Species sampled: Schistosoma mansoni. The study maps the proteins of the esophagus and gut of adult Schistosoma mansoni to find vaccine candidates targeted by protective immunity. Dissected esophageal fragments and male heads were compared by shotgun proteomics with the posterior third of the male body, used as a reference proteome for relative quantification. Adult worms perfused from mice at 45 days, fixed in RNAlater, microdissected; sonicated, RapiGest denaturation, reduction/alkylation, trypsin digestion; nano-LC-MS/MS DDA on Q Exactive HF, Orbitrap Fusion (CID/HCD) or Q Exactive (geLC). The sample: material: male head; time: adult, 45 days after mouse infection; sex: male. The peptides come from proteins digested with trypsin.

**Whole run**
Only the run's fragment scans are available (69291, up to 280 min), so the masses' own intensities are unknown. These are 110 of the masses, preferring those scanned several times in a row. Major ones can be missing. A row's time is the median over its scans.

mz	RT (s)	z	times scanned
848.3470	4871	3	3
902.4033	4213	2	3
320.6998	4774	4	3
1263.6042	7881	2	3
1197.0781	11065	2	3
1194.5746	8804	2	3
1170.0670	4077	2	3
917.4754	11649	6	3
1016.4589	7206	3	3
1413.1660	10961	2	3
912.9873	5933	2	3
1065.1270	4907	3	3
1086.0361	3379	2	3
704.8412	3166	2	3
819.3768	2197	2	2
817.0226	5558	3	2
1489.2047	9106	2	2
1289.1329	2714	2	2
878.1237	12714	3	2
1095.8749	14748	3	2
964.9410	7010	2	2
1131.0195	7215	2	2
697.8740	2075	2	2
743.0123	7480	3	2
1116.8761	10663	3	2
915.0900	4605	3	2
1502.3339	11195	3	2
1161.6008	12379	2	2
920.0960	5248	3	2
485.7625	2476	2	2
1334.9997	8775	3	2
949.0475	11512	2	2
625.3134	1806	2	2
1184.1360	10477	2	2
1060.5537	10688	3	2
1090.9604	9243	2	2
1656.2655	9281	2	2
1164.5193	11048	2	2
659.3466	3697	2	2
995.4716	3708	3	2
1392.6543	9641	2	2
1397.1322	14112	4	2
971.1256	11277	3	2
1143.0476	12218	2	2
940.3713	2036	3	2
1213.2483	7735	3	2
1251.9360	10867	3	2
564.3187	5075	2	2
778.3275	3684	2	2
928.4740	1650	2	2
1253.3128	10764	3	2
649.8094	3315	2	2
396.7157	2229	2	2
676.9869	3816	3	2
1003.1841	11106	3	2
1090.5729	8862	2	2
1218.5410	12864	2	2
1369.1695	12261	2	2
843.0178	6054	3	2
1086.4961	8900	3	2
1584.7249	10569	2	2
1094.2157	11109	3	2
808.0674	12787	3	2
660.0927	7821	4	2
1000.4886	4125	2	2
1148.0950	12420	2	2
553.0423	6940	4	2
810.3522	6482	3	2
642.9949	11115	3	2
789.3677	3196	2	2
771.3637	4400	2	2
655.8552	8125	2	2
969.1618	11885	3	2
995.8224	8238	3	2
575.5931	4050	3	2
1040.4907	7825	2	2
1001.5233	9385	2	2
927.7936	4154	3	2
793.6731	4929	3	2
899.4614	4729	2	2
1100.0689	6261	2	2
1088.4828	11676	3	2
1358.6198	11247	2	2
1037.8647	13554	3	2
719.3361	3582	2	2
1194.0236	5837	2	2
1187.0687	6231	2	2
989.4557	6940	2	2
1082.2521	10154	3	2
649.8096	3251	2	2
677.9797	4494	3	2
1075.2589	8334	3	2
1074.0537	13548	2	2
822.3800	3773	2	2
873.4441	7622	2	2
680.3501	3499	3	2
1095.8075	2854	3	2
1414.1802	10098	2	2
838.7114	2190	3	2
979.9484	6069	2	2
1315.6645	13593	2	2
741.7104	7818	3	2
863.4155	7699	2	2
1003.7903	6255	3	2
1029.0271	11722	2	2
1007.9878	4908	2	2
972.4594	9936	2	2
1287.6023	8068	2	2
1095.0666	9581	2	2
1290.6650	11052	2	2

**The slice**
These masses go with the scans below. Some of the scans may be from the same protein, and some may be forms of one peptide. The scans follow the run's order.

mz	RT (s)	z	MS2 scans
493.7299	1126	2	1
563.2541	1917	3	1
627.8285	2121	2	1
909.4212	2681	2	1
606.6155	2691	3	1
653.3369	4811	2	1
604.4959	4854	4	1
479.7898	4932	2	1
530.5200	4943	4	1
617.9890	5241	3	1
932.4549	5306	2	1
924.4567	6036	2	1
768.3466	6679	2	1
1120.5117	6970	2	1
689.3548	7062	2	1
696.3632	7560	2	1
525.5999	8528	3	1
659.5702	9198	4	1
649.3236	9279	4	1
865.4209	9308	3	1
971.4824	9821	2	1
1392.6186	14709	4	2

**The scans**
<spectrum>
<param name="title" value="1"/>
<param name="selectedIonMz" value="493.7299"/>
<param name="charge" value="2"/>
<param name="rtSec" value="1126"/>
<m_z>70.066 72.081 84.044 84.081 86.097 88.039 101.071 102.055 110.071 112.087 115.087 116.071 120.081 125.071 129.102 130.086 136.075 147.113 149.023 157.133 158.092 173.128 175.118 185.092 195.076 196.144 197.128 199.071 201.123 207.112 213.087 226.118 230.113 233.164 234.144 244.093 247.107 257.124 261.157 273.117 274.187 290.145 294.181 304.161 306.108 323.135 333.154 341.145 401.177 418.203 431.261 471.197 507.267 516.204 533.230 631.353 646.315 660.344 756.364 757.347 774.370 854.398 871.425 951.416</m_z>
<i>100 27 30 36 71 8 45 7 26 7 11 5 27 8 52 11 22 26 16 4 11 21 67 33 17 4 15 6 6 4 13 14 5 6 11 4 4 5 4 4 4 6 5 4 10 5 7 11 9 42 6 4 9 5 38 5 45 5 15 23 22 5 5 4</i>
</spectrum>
Matched peaks: y1+ +R = 175.118; y2+ +D = 290.145; y3+ +Q = 418.203; y4+ +D = 533.230; y5+ +L = 646.315; y6+ +Q = 774.370; y7+ +P = 871.425; b2+ +DP = 213.087; b3+ +Q = 341.145; y1-NH3+ = 158.092; y2-NH3+ = 273.117; y3-NH3+ = 401.177; y4-NH3+ = 516.204; y6-H2O+ = 756.364; y6-NH3+ = 757.347; y7-NH3+ = 854.398; b2-H2O+ = 195.076; b3-H2O+ = 323.135; a1+ = 88.039; a2+ = 185.092; int(PQ) = 226.118; int(DQ) = 244.093; Imm-P = 70.066; Imm-Q-NH3 = 84.044; Imm-L/I = 86.097; Imm-Q = 101.071; Imm-R-NH3 = 112.087
First choice: DPQLDQDR (firm)

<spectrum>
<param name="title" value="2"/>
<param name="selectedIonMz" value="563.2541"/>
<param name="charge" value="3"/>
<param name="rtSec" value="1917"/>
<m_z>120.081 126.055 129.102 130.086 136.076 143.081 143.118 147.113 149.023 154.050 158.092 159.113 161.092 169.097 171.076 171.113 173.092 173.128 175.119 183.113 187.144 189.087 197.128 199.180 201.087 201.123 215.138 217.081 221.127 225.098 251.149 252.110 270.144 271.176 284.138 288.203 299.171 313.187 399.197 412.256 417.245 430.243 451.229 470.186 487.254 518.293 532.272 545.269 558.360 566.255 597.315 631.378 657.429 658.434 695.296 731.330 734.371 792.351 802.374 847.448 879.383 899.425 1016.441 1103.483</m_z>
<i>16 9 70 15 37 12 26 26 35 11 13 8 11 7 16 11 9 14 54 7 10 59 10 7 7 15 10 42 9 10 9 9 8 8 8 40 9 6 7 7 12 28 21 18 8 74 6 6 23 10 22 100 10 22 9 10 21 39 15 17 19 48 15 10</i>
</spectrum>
Matched peaks: y1+ +R = 175.119; y3+ +FE = 451.229; y4+ +D = 566.255; y5+ +E = 695.296; y6+ +P = 792.351; y7+ +S = 879.383; y8+ +H = 1016.441; y9+ +S = 1103.483; b2+ +AV = 171.113; y1-NH3+ = 158.092; b5-H2O++ = 284.138; a2+ = 143.118; Imm-F = 120.081; Imm-Y = 136.076
First choice: AVYNHSHSPEDFER (firm)

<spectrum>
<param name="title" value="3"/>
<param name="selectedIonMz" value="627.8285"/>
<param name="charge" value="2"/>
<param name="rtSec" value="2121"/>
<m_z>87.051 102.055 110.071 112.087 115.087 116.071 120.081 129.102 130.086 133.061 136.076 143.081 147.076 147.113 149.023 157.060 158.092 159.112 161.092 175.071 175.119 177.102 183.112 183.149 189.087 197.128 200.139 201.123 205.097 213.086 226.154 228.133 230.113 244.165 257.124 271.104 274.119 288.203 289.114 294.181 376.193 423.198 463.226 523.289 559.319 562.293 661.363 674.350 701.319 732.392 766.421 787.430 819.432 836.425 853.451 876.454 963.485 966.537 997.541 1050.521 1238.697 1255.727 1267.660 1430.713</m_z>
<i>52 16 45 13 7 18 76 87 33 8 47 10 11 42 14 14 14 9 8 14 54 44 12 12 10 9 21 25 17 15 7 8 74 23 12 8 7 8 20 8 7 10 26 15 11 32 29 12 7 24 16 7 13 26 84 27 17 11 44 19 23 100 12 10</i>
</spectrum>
Matched peaks: y1+ +N = 133.061; y2+ +P = 230.113; y5+ +PPV = 523.289; y7+ +SR = 766.421; y8+ +S = 853.451; y9+ +I = 966.537; b2+ +SS = 175.071; b3+ +N = 289.114; y2-NH3+ = 213.086; y8-NH3+ = 836.425; b2-H2O+ = 157.060; b3-H2O+ = 271.104; a2+ = 147.076; int(PPV) = 294.181; Imm-R-NH3 = 112.087
First choice: SSNISSRPPVPN (firm)

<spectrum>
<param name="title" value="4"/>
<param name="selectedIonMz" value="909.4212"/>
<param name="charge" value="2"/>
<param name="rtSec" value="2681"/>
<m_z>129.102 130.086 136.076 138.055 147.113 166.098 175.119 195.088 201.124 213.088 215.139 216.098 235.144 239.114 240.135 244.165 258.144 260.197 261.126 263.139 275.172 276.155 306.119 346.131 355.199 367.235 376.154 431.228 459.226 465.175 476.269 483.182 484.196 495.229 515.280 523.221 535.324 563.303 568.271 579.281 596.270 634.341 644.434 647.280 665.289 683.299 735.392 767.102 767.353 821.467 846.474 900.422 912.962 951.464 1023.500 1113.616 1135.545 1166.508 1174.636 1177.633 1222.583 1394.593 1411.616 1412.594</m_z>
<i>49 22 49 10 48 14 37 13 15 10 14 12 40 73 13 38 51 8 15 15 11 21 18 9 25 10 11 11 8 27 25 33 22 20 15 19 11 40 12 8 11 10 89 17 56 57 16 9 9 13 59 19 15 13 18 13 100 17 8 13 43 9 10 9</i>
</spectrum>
Matched peaks: y1+ +K = 147.113; y2+ +E = 276.155; y4+ +SI = 476.269; y5+ +S = 563.303; y6+ +A = 634.341; y7+ +T = 735.392; y9+ +SE = 951.464; y11+ +PS = 1135.545; y11++ = 568.271; y12+ +S = 1222.583; b2+ +HT = 239.114; b4+ +ED = 483.182; b5+ +L = 596.270; b6+ +S = 683.299; y1-H2O+ = 129.102; y1-NH3+ = 130.086; y2-H2O+ = 258.144; b4-H2O+ = 465.175; b6-H2O+ = 665.289; b11-H2O+ = 1166.508; prec-H2O++ = 900.422; int(LS) = 201.124
First choice: HTEDLSPSSETASSIEK (firm)

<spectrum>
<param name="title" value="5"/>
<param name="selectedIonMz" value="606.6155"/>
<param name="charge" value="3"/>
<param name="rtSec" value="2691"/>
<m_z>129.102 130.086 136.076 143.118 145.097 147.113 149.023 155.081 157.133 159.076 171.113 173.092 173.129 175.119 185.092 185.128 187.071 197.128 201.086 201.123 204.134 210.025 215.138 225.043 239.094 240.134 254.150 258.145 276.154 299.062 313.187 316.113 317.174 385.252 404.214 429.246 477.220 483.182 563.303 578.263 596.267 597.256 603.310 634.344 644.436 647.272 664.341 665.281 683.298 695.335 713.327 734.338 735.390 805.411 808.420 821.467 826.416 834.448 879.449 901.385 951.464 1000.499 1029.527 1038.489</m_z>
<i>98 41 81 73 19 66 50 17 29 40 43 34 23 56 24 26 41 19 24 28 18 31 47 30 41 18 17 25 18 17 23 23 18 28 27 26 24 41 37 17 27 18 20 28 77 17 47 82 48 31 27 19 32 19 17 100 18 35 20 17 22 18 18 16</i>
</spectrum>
The same neutral mass as scan 4, at another charge and at about the same time. Recurring here: scan 4's b5+, b6+, y1+, y2+, y5+, y6+, y7+ and y9+.
Matched peaks: y1+ +K = 147.113; y2+ +E = 276.154; y5+ +SSI = 563.303; y6+ +A = 634.344; y7+ +T = 735.390; y9+ +SE = 951.464; y10+ +S = 1038.489; b4+ = 483.182; b5+ +L = 596.267; b6+ +S = 683.298; y1-H2O+ = 129.102; y1-NH3+ = 130.086; y2-H2O+ = 258.145; b6-H2O+ = 665.281
First choice: HTEDLSPSSETASSIEK (firm)

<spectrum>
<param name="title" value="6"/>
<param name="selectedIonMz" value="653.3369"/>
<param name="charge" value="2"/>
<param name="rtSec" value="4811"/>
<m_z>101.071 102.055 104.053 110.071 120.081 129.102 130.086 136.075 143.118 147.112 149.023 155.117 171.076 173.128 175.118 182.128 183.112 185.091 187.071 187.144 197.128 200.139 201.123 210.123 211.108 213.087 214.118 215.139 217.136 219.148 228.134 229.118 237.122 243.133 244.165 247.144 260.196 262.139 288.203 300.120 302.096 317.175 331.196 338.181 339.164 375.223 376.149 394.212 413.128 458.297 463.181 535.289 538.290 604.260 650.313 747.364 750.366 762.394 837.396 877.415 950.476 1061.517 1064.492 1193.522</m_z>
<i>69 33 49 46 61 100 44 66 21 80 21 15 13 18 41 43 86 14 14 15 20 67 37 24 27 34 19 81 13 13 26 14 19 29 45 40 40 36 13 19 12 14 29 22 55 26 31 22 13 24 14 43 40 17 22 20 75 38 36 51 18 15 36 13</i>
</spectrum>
Matched peaks: y1+ +K = 147.112; y2+ +D = 262.139; y3+ +L = 375.223; y4+ +Y = 538.290; y6+ +PD = 750.366; y7+ +S = 837.396; y8+ +L = 950.476; b2+ +QV = 228.134; y1-H2O+ = 129.102; y1-NH3+ = 130.086; y9-NH3+ = 1061.517; b2-H2O+ = 210.123; b2-NH3+ = 211.108; b3-H2O+ = 338.181; b3-NH3+ = 339.164; a1+ = 101.071; a2+ = 200.139; int(SPD) = 300.120; int(PDY) = 376.149; int(SPDY) = 463.181; int(PDYLD) = 604.260; Imm-Y = 136.075
First choice: QVQLSPDYLDK (firm)

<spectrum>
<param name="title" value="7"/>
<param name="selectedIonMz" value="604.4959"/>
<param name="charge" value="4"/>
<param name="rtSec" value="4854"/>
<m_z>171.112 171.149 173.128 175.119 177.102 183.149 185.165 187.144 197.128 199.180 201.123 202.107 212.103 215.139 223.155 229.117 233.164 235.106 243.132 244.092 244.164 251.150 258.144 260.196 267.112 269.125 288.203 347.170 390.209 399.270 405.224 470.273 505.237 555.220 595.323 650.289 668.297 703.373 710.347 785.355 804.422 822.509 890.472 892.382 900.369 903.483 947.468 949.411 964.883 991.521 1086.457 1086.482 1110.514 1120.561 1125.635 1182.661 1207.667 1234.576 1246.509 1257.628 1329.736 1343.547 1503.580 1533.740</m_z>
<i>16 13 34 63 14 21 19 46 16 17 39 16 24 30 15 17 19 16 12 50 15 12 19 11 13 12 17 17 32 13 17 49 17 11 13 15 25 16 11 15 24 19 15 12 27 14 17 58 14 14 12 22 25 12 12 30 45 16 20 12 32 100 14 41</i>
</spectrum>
Matched peaks: y1+ +R = 175.119; y4+ +ASG = 390.209; y5+ +D = 505.237; y6+ +Y = 668.297; y7+++ +H = 269.125; y8+ +S = 892.382; y9+ +G = 949.411; y10+ +H = 1086.482; y11+ +C(cam) = 1246.509; y12+ +P = 1343.547; y13+ +C(cam) = 1503.580; y19++ = 1086.457; b3+ +AGD = 244.092; y6-H2O+ = 650.289; int(PGG) = 212.103
First choice: AGDFPGGYFC(cam)PC(cam)HGSHYDASGR (firm)

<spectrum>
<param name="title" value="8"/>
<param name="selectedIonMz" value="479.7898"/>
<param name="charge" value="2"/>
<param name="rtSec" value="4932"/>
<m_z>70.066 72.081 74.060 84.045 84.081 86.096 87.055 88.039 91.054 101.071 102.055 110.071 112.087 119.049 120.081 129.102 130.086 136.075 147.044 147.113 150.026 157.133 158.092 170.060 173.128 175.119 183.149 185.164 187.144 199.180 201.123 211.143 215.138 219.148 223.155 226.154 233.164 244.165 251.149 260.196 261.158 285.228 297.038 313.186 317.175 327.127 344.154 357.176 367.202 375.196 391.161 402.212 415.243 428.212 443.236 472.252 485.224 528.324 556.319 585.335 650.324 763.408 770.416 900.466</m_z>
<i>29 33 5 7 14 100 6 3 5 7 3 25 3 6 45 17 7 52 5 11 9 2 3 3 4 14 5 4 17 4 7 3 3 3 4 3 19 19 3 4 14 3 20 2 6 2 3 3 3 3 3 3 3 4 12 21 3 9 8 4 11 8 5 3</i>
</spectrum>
Matched peaks: y1+ +K = 147.113; y4+ +GGN = 375.196; y5+ +P = 472.252; y6+ +L = 585.335; b2+ +LF = 261.158; y1-H2O+ = 129.102; y1-NH3+ = 130.086; a2+ = 233.164; Imm-P = 70.066; Imm-K-NH3 = 84.081; Imm-L/I = 86.096; Imm-N = 87.055; Imm-F = 120.081
First choice: LFILPGGNK (firm)

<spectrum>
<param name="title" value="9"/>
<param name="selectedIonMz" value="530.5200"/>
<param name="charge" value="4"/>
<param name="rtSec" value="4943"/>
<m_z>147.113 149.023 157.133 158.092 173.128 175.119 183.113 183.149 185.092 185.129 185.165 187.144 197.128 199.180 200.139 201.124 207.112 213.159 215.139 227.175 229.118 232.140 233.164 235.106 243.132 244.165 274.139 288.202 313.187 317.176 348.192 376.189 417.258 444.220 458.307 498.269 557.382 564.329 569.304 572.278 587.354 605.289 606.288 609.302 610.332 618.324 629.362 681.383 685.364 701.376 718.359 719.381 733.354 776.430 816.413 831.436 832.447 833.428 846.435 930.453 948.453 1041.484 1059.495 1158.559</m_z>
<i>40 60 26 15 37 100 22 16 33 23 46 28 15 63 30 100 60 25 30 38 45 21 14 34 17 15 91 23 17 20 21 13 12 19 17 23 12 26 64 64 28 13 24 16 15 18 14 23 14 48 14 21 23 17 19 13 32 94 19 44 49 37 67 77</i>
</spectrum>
Matched peaks: y1+ +R = 175.119; y3+ +NK = 417.258; y4+ +F = 564.329; y5+ +H = 701.376; y6+ +D = 816.413; y7+ +N = 930.453; y8+ +E = 1059.495; y9+ +V = 1158.559; b2+ +AY = 235.106; b3+ +L = 348.192; y1-NH3+ = 158.092; y8-H2O+ = 1041.484; a2+ = 207.112
First choice: AYLIEANSVVENDHFNKR (firm)

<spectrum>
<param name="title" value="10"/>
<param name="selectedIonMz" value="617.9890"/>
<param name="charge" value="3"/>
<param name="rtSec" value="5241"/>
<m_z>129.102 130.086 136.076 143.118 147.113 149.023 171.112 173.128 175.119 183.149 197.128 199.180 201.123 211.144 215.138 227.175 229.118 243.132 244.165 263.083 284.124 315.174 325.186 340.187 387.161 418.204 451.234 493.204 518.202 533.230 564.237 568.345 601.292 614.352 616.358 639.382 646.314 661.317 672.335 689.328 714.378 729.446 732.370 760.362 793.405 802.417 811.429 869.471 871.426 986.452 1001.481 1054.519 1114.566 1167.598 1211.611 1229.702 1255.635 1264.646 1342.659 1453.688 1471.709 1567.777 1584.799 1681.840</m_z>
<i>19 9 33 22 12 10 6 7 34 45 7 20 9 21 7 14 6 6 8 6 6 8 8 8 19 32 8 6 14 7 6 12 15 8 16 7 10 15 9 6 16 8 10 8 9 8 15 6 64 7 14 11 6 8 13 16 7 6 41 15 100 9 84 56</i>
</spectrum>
Against scan 1, the neutral mass is about 865.50 Da heavier. Shared peaks include that scan's y1+, y3+, y4+, y5+ and y7+.
Matched peaks: y1+ +R = 175.119; y3+ +QD = 418.204; y4+ +D = 533.230; y5+ +L = 646.314; y7+ +PQ = 871.426; y8+ +D = 986.452; y10+ +LR = 1255.635; y11+ +S = 1342.659; y12+ +E = 1471.709; y13+ +L = 1584.799; y14+ +P = 1681.840; b2+ +AV = 171.112; y12-H2O+ = 1453.688; y13-NH3+ = 1567.777; a2+ = 143.118; int(SL-CO) = 173.128; int(PL-CO) = 183.149; int(VP) = 197.128; int(SL) = 201.123; int(PL) = 211.144; int(LE-CO) = 215.138; int(LD) = 229.118; int(LE) = 243.132; int(PLE) = 340.187
First choice: AVPLESLRDPQLDQDR (firm)

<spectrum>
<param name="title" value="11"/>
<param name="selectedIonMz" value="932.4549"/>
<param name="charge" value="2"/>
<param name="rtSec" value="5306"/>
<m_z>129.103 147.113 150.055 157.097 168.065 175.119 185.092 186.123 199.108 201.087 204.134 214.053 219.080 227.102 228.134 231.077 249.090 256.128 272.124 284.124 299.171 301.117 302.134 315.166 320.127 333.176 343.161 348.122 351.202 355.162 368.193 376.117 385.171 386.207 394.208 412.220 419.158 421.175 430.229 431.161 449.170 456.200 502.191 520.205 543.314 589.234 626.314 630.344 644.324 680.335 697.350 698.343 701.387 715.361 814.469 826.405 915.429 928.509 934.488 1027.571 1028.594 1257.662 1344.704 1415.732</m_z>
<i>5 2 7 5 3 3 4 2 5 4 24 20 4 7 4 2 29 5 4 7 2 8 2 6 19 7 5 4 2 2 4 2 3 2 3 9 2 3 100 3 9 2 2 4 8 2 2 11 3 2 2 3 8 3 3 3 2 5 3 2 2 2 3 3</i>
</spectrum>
Matched peaks: y1+ +K = 147.113; y2+ +G = 204.134; y3+ +E = 333.176; y4+ +P = 430.229; y5+ +I = 543.314; y6+ +S = 630.344; y7+ +A = 701.387; y8+ +L = 814.469; y9+ +N = 928.509; y10+ +V = 1027.571; y12+ +TE = 1257.662; y13+ +S = 1344.704; y14+ +A = 1415.732; b2+ +TM(ox) = 249.090; b3+ +A = 320.127; b4+ +E = 449.170; b5+ +A = 520.205; y1-H2O+ = 129.103; y2-H2O+ = 186.123; y3-H2O+ = 315.166; y4-H2O+ = 412.220; b2-CH4SO+ = 185.092; b2-H2O+ = 231.077; b3-CH4SO+ = 256.128; b4-CH4SO+ = 385.171; b4-H2O+ = 431.161; b5-H2O+ = 502.191; b6-H2O+ = 589.234; a4+ = 421.175; int(PE-CO) = 199.108; int(AE) = 201.087; int(M(ox)A) = 219.080; int(PE) = 227.102; int(NL) = 228.134; int(AEA) = 272.124; int(PEG) = 284.124; int(NLA) = 299.171; int(EVN) = 343.161; int(M(ox)AE) = 348.122; int(M(ox)AEA) = 419.158
First choice: TM(ox)AEASTEVNLASIPEGK (firm)

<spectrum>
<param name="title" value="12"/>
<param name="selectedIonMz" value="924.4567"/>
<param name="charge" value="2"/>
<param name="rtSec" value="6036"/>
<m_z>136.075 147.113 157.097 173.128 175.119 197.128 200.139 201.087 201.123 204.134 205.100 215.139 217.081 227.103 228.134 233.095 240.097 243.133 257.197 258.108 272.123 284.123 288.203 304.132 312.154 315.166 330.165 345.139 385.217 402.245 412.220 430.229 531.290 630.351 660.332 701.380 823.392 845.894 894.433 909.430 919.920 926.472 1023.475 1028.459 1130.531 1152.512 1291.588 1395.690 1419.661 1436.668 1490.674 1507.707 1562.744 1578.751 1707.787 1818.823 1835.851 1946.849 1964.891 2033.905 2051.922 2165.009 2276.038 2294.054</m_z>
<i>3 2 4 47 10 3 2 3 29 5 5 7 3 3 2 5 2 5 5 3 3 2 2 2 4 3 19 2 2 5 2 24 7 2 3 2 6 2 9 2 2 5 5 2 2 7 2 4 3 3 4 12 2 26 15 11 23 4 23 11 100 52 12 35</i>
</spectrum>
Relative to scan 11, this peptide measures about 16.00 Da lighter. Recurring here: scan 11's y1+, y2+, y4+, y6+ and y7+. Shifted by that mass: that scan's b2+ to 233.095, b3+ to 304.132.
Matched peaks: y1+ +K = 147.113; y2+ +G = 204.134; y4+ +PE = 430.229; y6+ +SI = 630.351; y7+ +A = 701.380; b2+ +TM = 233.095; b3+ +A = 304.132; y3-H2O+ = 315.166; y4-H2O+ = 412.220; a2+ = 205.100
First choice: TMAEASTEVNLASIPEGK (good)

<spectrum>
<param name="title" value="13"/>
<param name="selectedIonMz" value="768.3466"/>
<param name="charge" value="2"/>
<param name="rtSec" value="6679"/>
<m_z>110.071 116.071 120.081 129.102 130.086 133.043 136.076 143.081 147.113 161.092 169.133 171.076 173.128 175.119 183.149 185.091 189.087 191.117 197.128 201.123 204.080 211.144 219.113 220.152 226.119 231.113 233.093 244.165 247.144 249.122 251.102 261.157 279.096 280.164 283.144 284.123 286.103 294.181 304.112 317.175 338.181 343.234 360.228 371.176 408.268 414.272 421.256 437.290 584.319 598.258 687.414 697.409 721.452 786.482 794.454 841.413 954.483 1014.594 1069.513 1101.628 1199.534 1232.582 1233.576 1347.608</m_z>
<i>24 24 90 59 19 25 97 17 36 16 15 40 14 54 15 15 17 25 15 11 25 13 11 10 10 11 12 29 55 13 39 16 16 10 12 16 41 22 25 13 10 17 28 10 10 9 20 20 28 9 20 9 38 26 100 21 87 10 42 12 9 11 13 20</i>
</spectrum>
Matched peaks: y1+ +R = 175.119; y3+ +FV = 421.256; y4+ +Y = 584.319; y5+ +I = 697.409; y6+ +P = 794.454; y7+ +C(cam) = 954.483; y8+ +D = 1069.513; y9+ +Y = 1232.582; y10+ +D = 1347.608; b2+ +ST = 189.087; b3+ +D = 304.112; b2-H2O+ = 171.076; b3-H2O+ = 286.103; a2+ = 161.092; int(PI-CO) = 183.149; int(PI) = 211.144; int(FV) = 247.144; int(DY) = 279.096; int(C(cam)PI) = 371.176; Imm-F = 120.081; Imm-C(cam) = 133.043; Imm-Y = 136.076; y9+ isotope = 1233.576
First choice: STDYDC(cam)PIYFVR (firm)
Probable co-eluting peptide: YSANSDIVVITAGAR (2+), giving b2+ = 251.102; y7+ = 687.414; y8+ = 786.482; y10+ = 1014.594; y11+ = 1101.628

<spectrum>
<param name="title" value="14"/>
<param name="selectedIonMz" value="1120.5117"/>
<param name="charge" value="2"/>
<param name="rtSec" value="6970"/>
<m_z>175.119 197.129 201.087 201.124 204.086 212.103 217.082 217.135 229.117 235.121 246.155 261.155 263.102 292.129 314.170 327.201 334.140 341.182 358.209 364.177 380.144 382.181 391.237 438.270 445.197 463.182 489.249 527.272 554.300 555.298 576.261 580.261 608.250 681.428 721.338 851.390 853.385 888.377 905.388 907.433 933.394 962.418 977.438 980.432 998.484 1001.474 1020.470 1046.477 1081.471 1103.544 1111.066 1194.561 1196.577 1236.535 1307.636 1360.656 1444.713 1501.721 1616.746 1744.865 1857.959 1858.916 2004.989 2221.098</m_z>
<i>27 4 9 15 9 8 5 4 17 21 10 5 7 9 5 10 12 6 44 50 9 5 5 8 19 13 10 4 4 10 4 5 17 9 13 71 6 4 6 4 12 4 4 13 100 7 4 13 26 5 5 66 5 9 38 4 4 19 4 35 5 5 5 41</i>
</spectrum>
Matched peaks: y1+ +R = 175.119; y2+ +A = 246.155; y7+ = 851.390; y8+ +E = 980.432; y9+ +T = 1081.471; y10+ +L = 1194.561; y11+ +I = 1307.636; y12+ +H = 1444.713; y13+ +G = 1501.721; y14+ +D = 1616.746; b3+ +GFS = 292.129; b9+ = 933.394; b10+ +I = 1046.477; y8-H2O+ = 962.418; a9+ = 905.388; int(SYE) = 380.144
First choice: GFSFANDGHILTEPSYEEAR (firm)

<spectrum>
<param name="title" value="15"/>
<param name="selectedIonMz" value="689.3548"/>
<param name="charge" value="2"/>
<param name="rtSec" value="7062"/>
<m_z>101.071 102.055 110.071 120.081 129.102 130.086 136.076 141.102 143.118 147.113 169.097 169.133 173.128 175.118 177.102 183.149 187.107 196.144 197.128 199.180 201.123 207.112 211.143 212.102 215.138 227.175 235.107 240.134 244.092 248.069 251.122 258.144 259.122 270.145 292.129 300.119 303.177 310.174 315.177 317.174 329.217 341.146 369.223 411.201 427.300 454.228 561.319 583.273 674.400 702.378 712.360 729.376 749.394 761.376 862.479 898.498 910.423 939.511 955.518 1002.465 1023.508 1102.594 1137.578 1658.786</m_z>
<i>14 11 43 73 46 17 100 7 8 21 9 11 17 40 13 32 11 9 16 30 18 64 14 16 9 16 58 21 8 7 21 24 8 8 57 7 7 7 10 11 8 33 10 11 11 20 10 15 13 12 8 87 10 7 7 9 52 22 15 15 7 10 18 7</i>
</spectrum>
Matched peaks: y1+ +K = 147.113; y6+ = 729.376; y8+ +PI = 939.511; b2+ +YA = 235.107; b3+ +G = 292.129; y1-H2O+ = 129.102; y1-NH3+ = 130.086; y2-H2O+ = 258.144; a2+ = 207.112; int(PNE) = 341.146; int(IPNE) = 454.228; int(PNELE) = 583.273; Imm-E = 102.055; Imm-F = 120.081; Imm-Y = 136.076
First choice: YAGFPIPNELEK (good)

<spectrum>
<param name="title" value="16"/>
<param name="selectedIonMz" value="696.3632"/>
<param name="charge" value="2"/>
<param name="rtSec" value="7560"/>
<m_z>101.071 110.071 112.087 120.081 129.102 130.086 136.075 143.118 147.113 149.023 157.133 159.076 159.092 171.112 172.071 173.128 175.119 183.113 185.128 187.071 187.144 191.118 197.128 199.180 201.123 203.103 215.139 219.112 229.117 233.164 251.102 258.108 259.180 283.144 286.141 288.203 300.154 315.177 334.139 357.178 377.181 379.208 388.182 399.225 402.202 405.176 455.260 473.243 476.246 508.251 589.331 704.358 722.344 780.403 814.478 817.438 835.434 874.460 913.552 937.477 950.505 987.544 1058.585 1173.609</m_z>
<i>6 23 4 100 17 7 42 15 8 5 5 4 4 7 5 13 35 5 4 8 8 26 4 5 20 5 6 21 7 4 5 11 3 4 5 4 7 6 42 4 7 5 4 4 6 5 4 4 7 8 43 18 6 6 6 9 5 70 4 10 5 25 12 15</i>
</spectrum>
Matched peaks: y1+ +R = 175.119; y4+ +ATE = 476.246; y5+ +L = 589.331; y6+ +D = 704.358; y7+ +L = 817.438; y8+ +G = 874.460; y9+ +L = 987.544; y10+ +A = 1058.585; y11+ +D = 1173.609; b2+ +FA = 219.112; b3+ +D = 334.139; b4+ +A = 405.176; y3-NH3+ = 388.182; a2+ = 191.118; a4+ = 377.181; int(LG-CO) = 143.118; int(AL-CO) = 157.133; int(AD-CO) = 159.076; int(LG) = 171.112; int(AL) = 185.128; int(AD) = 187.071; int(LD-CO) = 201.123; int(LD) = 229.117; int(ADA) = 258.108; int(GLD) = 286.141; int(DAL) = 300.154; int(DALG) = 357.178; int(LGLD) = 399.225; Imm-R-NH3 = 112.087; Imm-F = 120.081
First choice: FADALGLDLATER (firm)

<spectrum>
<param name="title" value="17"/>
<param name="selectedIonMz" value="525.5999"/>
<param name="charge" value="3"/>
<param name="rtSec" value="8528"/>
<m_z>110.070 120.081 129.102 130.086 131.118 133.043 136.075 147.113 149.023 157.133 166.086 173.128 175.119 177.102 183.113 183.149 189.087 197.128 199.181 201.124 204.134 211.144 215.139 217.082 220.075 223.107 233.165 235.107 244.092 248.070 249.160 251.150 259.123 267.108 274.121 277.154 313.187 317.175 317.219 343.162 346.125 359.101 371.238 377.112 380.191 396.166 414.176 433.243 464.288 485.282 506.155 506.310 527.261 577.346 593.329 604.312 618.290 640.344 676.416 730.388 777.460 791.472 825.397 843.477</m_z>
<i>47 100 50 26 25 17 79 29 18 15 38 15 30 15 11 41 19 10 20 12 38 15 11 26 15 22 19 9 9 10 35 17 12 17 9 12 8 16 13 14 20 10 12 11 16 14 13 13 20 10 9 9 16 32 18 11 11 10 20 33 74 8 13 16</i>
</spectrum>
Matched peaks: y1+ +K = 147.113; y2+ +G = 204.134; y3+ +L = 317.219; y4+ +F = 464.288; y5+ +E = 593.329; y6+ +H = 730.388; y7+ +L = 843.477; b2+ +IC(cam) = 274.121; y1-H2O+ = 129.102; y1-NH3+ = 130.086; int(SEE) = 346.125; int(C(cam)SE-H2O) = 359.101; int(C(cam)SE) = 377.112; int(LHE) = 380.191; int(HEF-H2O) = 396.166; int(HEF) = 414.176; int(C(cam)SEE) = 506.155; int(LHEF) = 527.261; Imm-H = 110.070; Imm-F = 120.081; Imm-C(cam) = 133.043
First choice: IC(cam)SEELLHEFLGK (firm)

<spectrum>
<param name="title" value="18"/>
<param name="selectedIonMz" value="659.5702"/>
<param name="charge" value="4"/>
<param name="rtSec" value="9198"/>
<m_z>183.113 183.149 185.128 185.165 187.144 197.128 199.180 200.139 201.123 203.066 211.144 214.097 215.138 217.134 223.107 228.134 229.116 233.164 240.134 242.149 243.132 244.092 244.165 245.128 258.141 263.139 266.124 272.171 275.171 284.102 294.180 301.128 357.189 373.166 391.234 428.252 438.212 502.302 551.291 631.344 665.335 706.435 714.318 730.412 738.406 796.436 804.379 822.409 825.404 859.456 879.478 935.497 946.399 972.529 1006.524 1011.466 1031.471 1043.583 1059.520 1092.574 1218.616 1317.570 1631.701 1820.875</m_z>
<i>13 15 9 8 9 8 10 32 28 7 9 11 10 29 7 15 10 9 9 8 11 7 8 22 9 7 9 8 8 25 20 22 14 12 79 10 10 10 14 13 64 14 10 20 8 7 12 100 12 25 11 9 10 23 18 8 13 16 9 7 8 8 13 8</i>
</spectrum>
Matched peaks: y2+ +FK = 294.180; y3+ +P = 391.234; y6+ +SFI = 738.406; y17++ = 1011.466; b2+ +SL = 201.123; y18-NH3++ = 1059.520; b2-H2O+ = 183.113
First choice: SLWNISDSYSQHLNDHSFIPFK (tentative)

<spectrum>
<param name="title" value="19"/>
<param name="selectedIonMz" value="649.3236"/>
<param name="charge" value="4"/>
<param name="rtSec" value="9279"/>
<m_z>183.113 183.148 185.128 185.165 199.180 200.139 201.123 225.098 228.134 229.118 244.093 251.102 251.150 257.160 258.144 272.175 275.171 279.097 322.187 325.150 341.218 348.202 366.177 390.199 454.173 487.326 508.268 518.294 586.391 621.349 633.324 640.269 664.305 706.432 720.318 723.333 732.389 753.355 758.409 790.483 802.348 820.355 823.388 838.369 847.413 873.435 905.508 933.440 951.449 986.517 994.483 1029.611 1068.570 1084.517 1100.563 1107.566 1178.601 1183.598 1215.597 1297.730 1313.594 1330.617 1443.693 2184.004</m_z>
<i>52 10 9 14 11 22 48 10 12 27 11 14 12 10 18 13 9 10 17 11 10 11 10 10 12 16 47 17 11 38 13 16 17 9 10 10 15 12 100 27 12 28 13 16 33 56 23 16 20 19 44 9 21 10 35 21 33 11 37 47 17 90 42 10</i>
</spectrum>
Matched peaks: y2+ +FR = 322.187; y3+ +W = 508.268; y4+ +L = 621.349; y5+ +H = 758.409; y6+ +D = 873.435; y7+ +L = 986.517; y8+ +N = 1100.563; y9+ +D = 1215.597; y10+ +D = 1330.617; y11+ +I = 1443.693; y18+ = 2184.004; b2+ +SI = 201.123; b9+ = 951.449; y10-NH3+ = 1313.594; b2-H2O+ = 183.113; b9-H2O+ = 933.440; int(NL-CO) = 200.139; int(HS) = 225.098; int(NL) = 228.134; int(ID) = 229.118; int(LH) = 251.150; int(PLH) = 348.202; int(LDH) = 366.177; int(PLHSND) = 664.305
First choice: SIPLHSNDSSLIDDNLDHLWFR (firm)

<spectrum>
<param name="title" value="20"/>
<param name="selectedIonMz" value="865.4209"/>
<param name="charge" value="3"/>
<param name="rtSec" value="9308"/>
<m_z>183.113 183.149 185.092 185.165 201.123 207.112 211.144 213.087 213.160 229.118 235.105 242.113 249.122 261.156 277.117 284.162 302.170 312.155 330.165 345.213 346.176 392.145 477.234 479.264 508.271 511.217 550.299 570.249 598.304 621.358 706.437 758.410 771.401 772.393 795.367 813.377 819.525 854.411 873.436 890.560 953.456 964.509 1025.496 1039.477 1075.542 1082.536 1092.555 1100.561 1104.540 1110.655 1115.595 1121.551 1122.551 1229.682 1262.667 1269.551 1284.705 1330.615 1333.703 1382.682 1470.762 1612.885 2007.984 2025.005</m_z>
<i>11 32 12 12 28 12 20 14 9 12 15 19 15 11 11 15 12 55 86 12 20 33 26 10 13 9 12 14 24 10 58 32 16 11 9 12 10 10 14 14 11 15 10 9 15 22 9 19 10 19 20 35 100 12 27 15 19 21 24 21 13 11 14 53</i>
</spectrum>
Same neutral mass as scan 19, in a different charge state and at about the same time. Recurring here: scan 19's b2+, y3+, y4+, y5+, y6+, y8+ and y10+.
Matched peaks: y3+ +WFR = 508.271; y4+ +L = 621.358; y5+ +H = 758.410; y6+ +D = 873.436; y8+ +NL = 1100.561; y10+ +DD = 1330.615; b2+ +SI = 201.123; b2-H2O+ = 183.113
First choice: SIPLHSNDSSLIDDNLDHLWFR (good)

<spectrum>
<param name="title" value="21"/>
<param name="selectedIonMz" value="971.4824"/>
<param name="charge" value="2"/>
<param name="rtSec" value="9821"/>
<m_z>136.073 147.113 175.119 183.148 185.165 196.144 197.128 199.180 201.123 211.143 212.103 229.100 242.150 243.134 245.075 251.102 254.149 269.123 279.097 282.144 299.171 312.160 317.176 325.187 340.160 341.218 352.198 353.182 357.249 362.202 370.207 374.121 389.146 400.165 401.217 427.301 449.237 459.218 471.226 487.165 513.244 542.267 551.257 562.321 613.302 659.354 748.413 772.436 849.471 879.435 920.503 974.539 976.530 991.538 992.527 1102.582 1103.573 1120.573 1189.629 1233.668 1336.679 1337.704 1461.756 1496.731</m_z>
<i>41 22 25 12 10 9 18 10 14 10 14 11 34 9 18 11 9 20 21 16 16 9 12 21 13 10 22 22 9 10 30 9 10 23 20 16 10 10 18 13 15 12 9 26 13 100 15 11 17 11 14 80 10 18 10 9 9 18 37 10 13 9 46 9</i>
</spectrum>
Matched peaks: y1+ +R = 175.119; y9+ = 974.539; y10+ +Q = 1102.582; y11+ +S = 1189.629; y12+ +F = 1336.679; y13+ +C(cam) = 1496.731
First choice: QFGLC(cam)FSQPGLASNFIR (good)

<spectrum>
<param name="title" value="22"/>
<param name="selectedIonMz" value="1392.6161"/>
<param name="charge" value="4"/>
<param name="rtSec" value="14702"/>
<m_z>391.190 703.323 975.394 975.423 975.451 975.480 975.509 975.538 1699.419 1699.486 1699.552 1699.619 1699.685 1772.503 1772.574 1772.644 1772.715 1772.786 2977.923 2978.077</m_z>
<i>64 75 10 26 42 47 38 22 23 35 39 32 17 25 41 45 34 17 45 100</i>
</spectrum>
Matched peaks: no ion series assigned
First choice: unknown

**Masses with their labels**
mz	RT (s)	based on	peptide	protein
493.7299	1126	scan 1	DPQLDQDR	Cytochrome b-c1 complex subunit Rieske, mitochondrial (G4VNI0)
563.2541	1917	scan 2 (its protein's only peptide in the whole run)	AVYNHSHSPEDFER	EOG090X0HTT (A0A3Q0KMJ6) (rests on one peptide)
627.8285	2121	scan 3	SSNISSRPPVPN	Protein phosphatase 1 binding protein, putative (A0A3Q0KQ98)
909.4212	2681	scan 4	HTEDLSPSSETASSIEK	Protein phosphatase 1 binding protein, putative (A0A3Q0KQ98)
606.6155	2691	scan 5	HTEDLSPSSETASSIEK	Protein phosphatase 1 binding protein, putative (A0A3Q0KQ98)
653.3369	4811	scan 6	QVQLSPDYLDK	2-phosphoxylose phosphatase 1 (A0A3Q0KN94)
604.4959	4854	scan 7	AGDFPGGYFC(cam)PC(cam)HGSHYDASGR	Cytochrome b-c1 complex subunit Rieske, mitochondrial (G4VNI0)
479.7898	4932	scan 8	LFILPGGNK	2-phosphoxylose phosphatase 1 (A0A3Q0KN94)
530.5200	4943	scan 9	AYLIEANSVVENDHFNKR	Choline/ethanolamine kinase (A0A5K4F018)
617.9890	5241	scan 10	AVPLESLRDPQLDQDR	Cytochrome b-c1 complex subunit Rieske, mitochondrial (G4VNI0)
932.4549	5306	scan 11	TM(ox)AEASTEVNLASIPEGK	Cytochrome b-c1 complex subunit Rieske, mitochondrial (G4VNI0)
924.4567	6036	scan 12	TMAEASTEVNLASIPEGK	Cytochrome b-c1 complex subunit Rieske, mitochondrial (G4VNI0)
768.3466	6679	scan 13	STDYDC(cam)PIYFVR	2-phosphoxylose phosphatase 1 (A0A3Q0KN94)
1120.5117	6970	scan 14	GFSFANDGHILTEPSYEEAR	Choline/ethanolamine kinase (A0A5K4F018)
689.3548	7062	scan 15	YAGFPIPNELEK	2-phosphoxylose phosphatase 1 (A0A3Q0KN94)
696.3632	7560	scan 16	FADALGLDLATER	Protein phosphatase 1 binding protein, putative (A0A3Q0KQ98)
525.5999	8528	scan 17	IC(cam)SEELLHEFLGK	2-phosphoxylose phosphatase 1 (A0A3Q0KN94)
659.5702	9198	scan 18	SLWNISDSYSQHLNDHSFIPFK (uncertain)	2-phosphoxylose phosphatase 1 (A0A3Q0KN94), if the peptide is right
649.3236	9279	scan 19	SIPLHSNDSSLIDDNLDHLWFR	2-phosphoxylose phosphatase 1 (A0A3Q0KN94)
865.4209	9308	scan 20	SIPLHSNDSSLIDDNLDHLWFR	2-phosphoxylose phosphatase 1 (A0A3Q0KN94)
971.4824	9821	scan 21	QFGLC(cam)FSQPGLASNFIR	Protein phosphatase 1 binding protein, putative (A0A3Q0KQ98)
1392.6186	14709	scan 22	unlabelled	-

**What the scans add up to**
- Scans 1, 7, 10, 11 and 12: 4 peptides of Cytochrome b-c1 complex subunit Rieske, mitochondrial (G4VNI0). These scans cover residues 141-158, 184-199 and 223-244 of its 270 residues.
- Scans 3, 4, 5, 16 and 21: 4 peptides of Protein phosphatase 1 binding protein, putative (A0A3Q0KQ98). These scans cover residues 393-409, 413-424, 501-513 and 547-563 of its 690 residues.
- Scans 6, 8, 13, 15, 17, 19 and 20: 6 peptides of 2-phosphoxylose phosphatase 1 (A0A3Q0KN94). These scans cover residues 60-79, 213-224, 232-243, 251-263 and 355-376 of its 423 residues. Scan 18 may belong here too.
- Scans 9 and 14: 2 peptides of Choline/ethanolamine kinase (A0A5K4F018). These scans cover residues 211-230 and 340-357 of its 464 residues.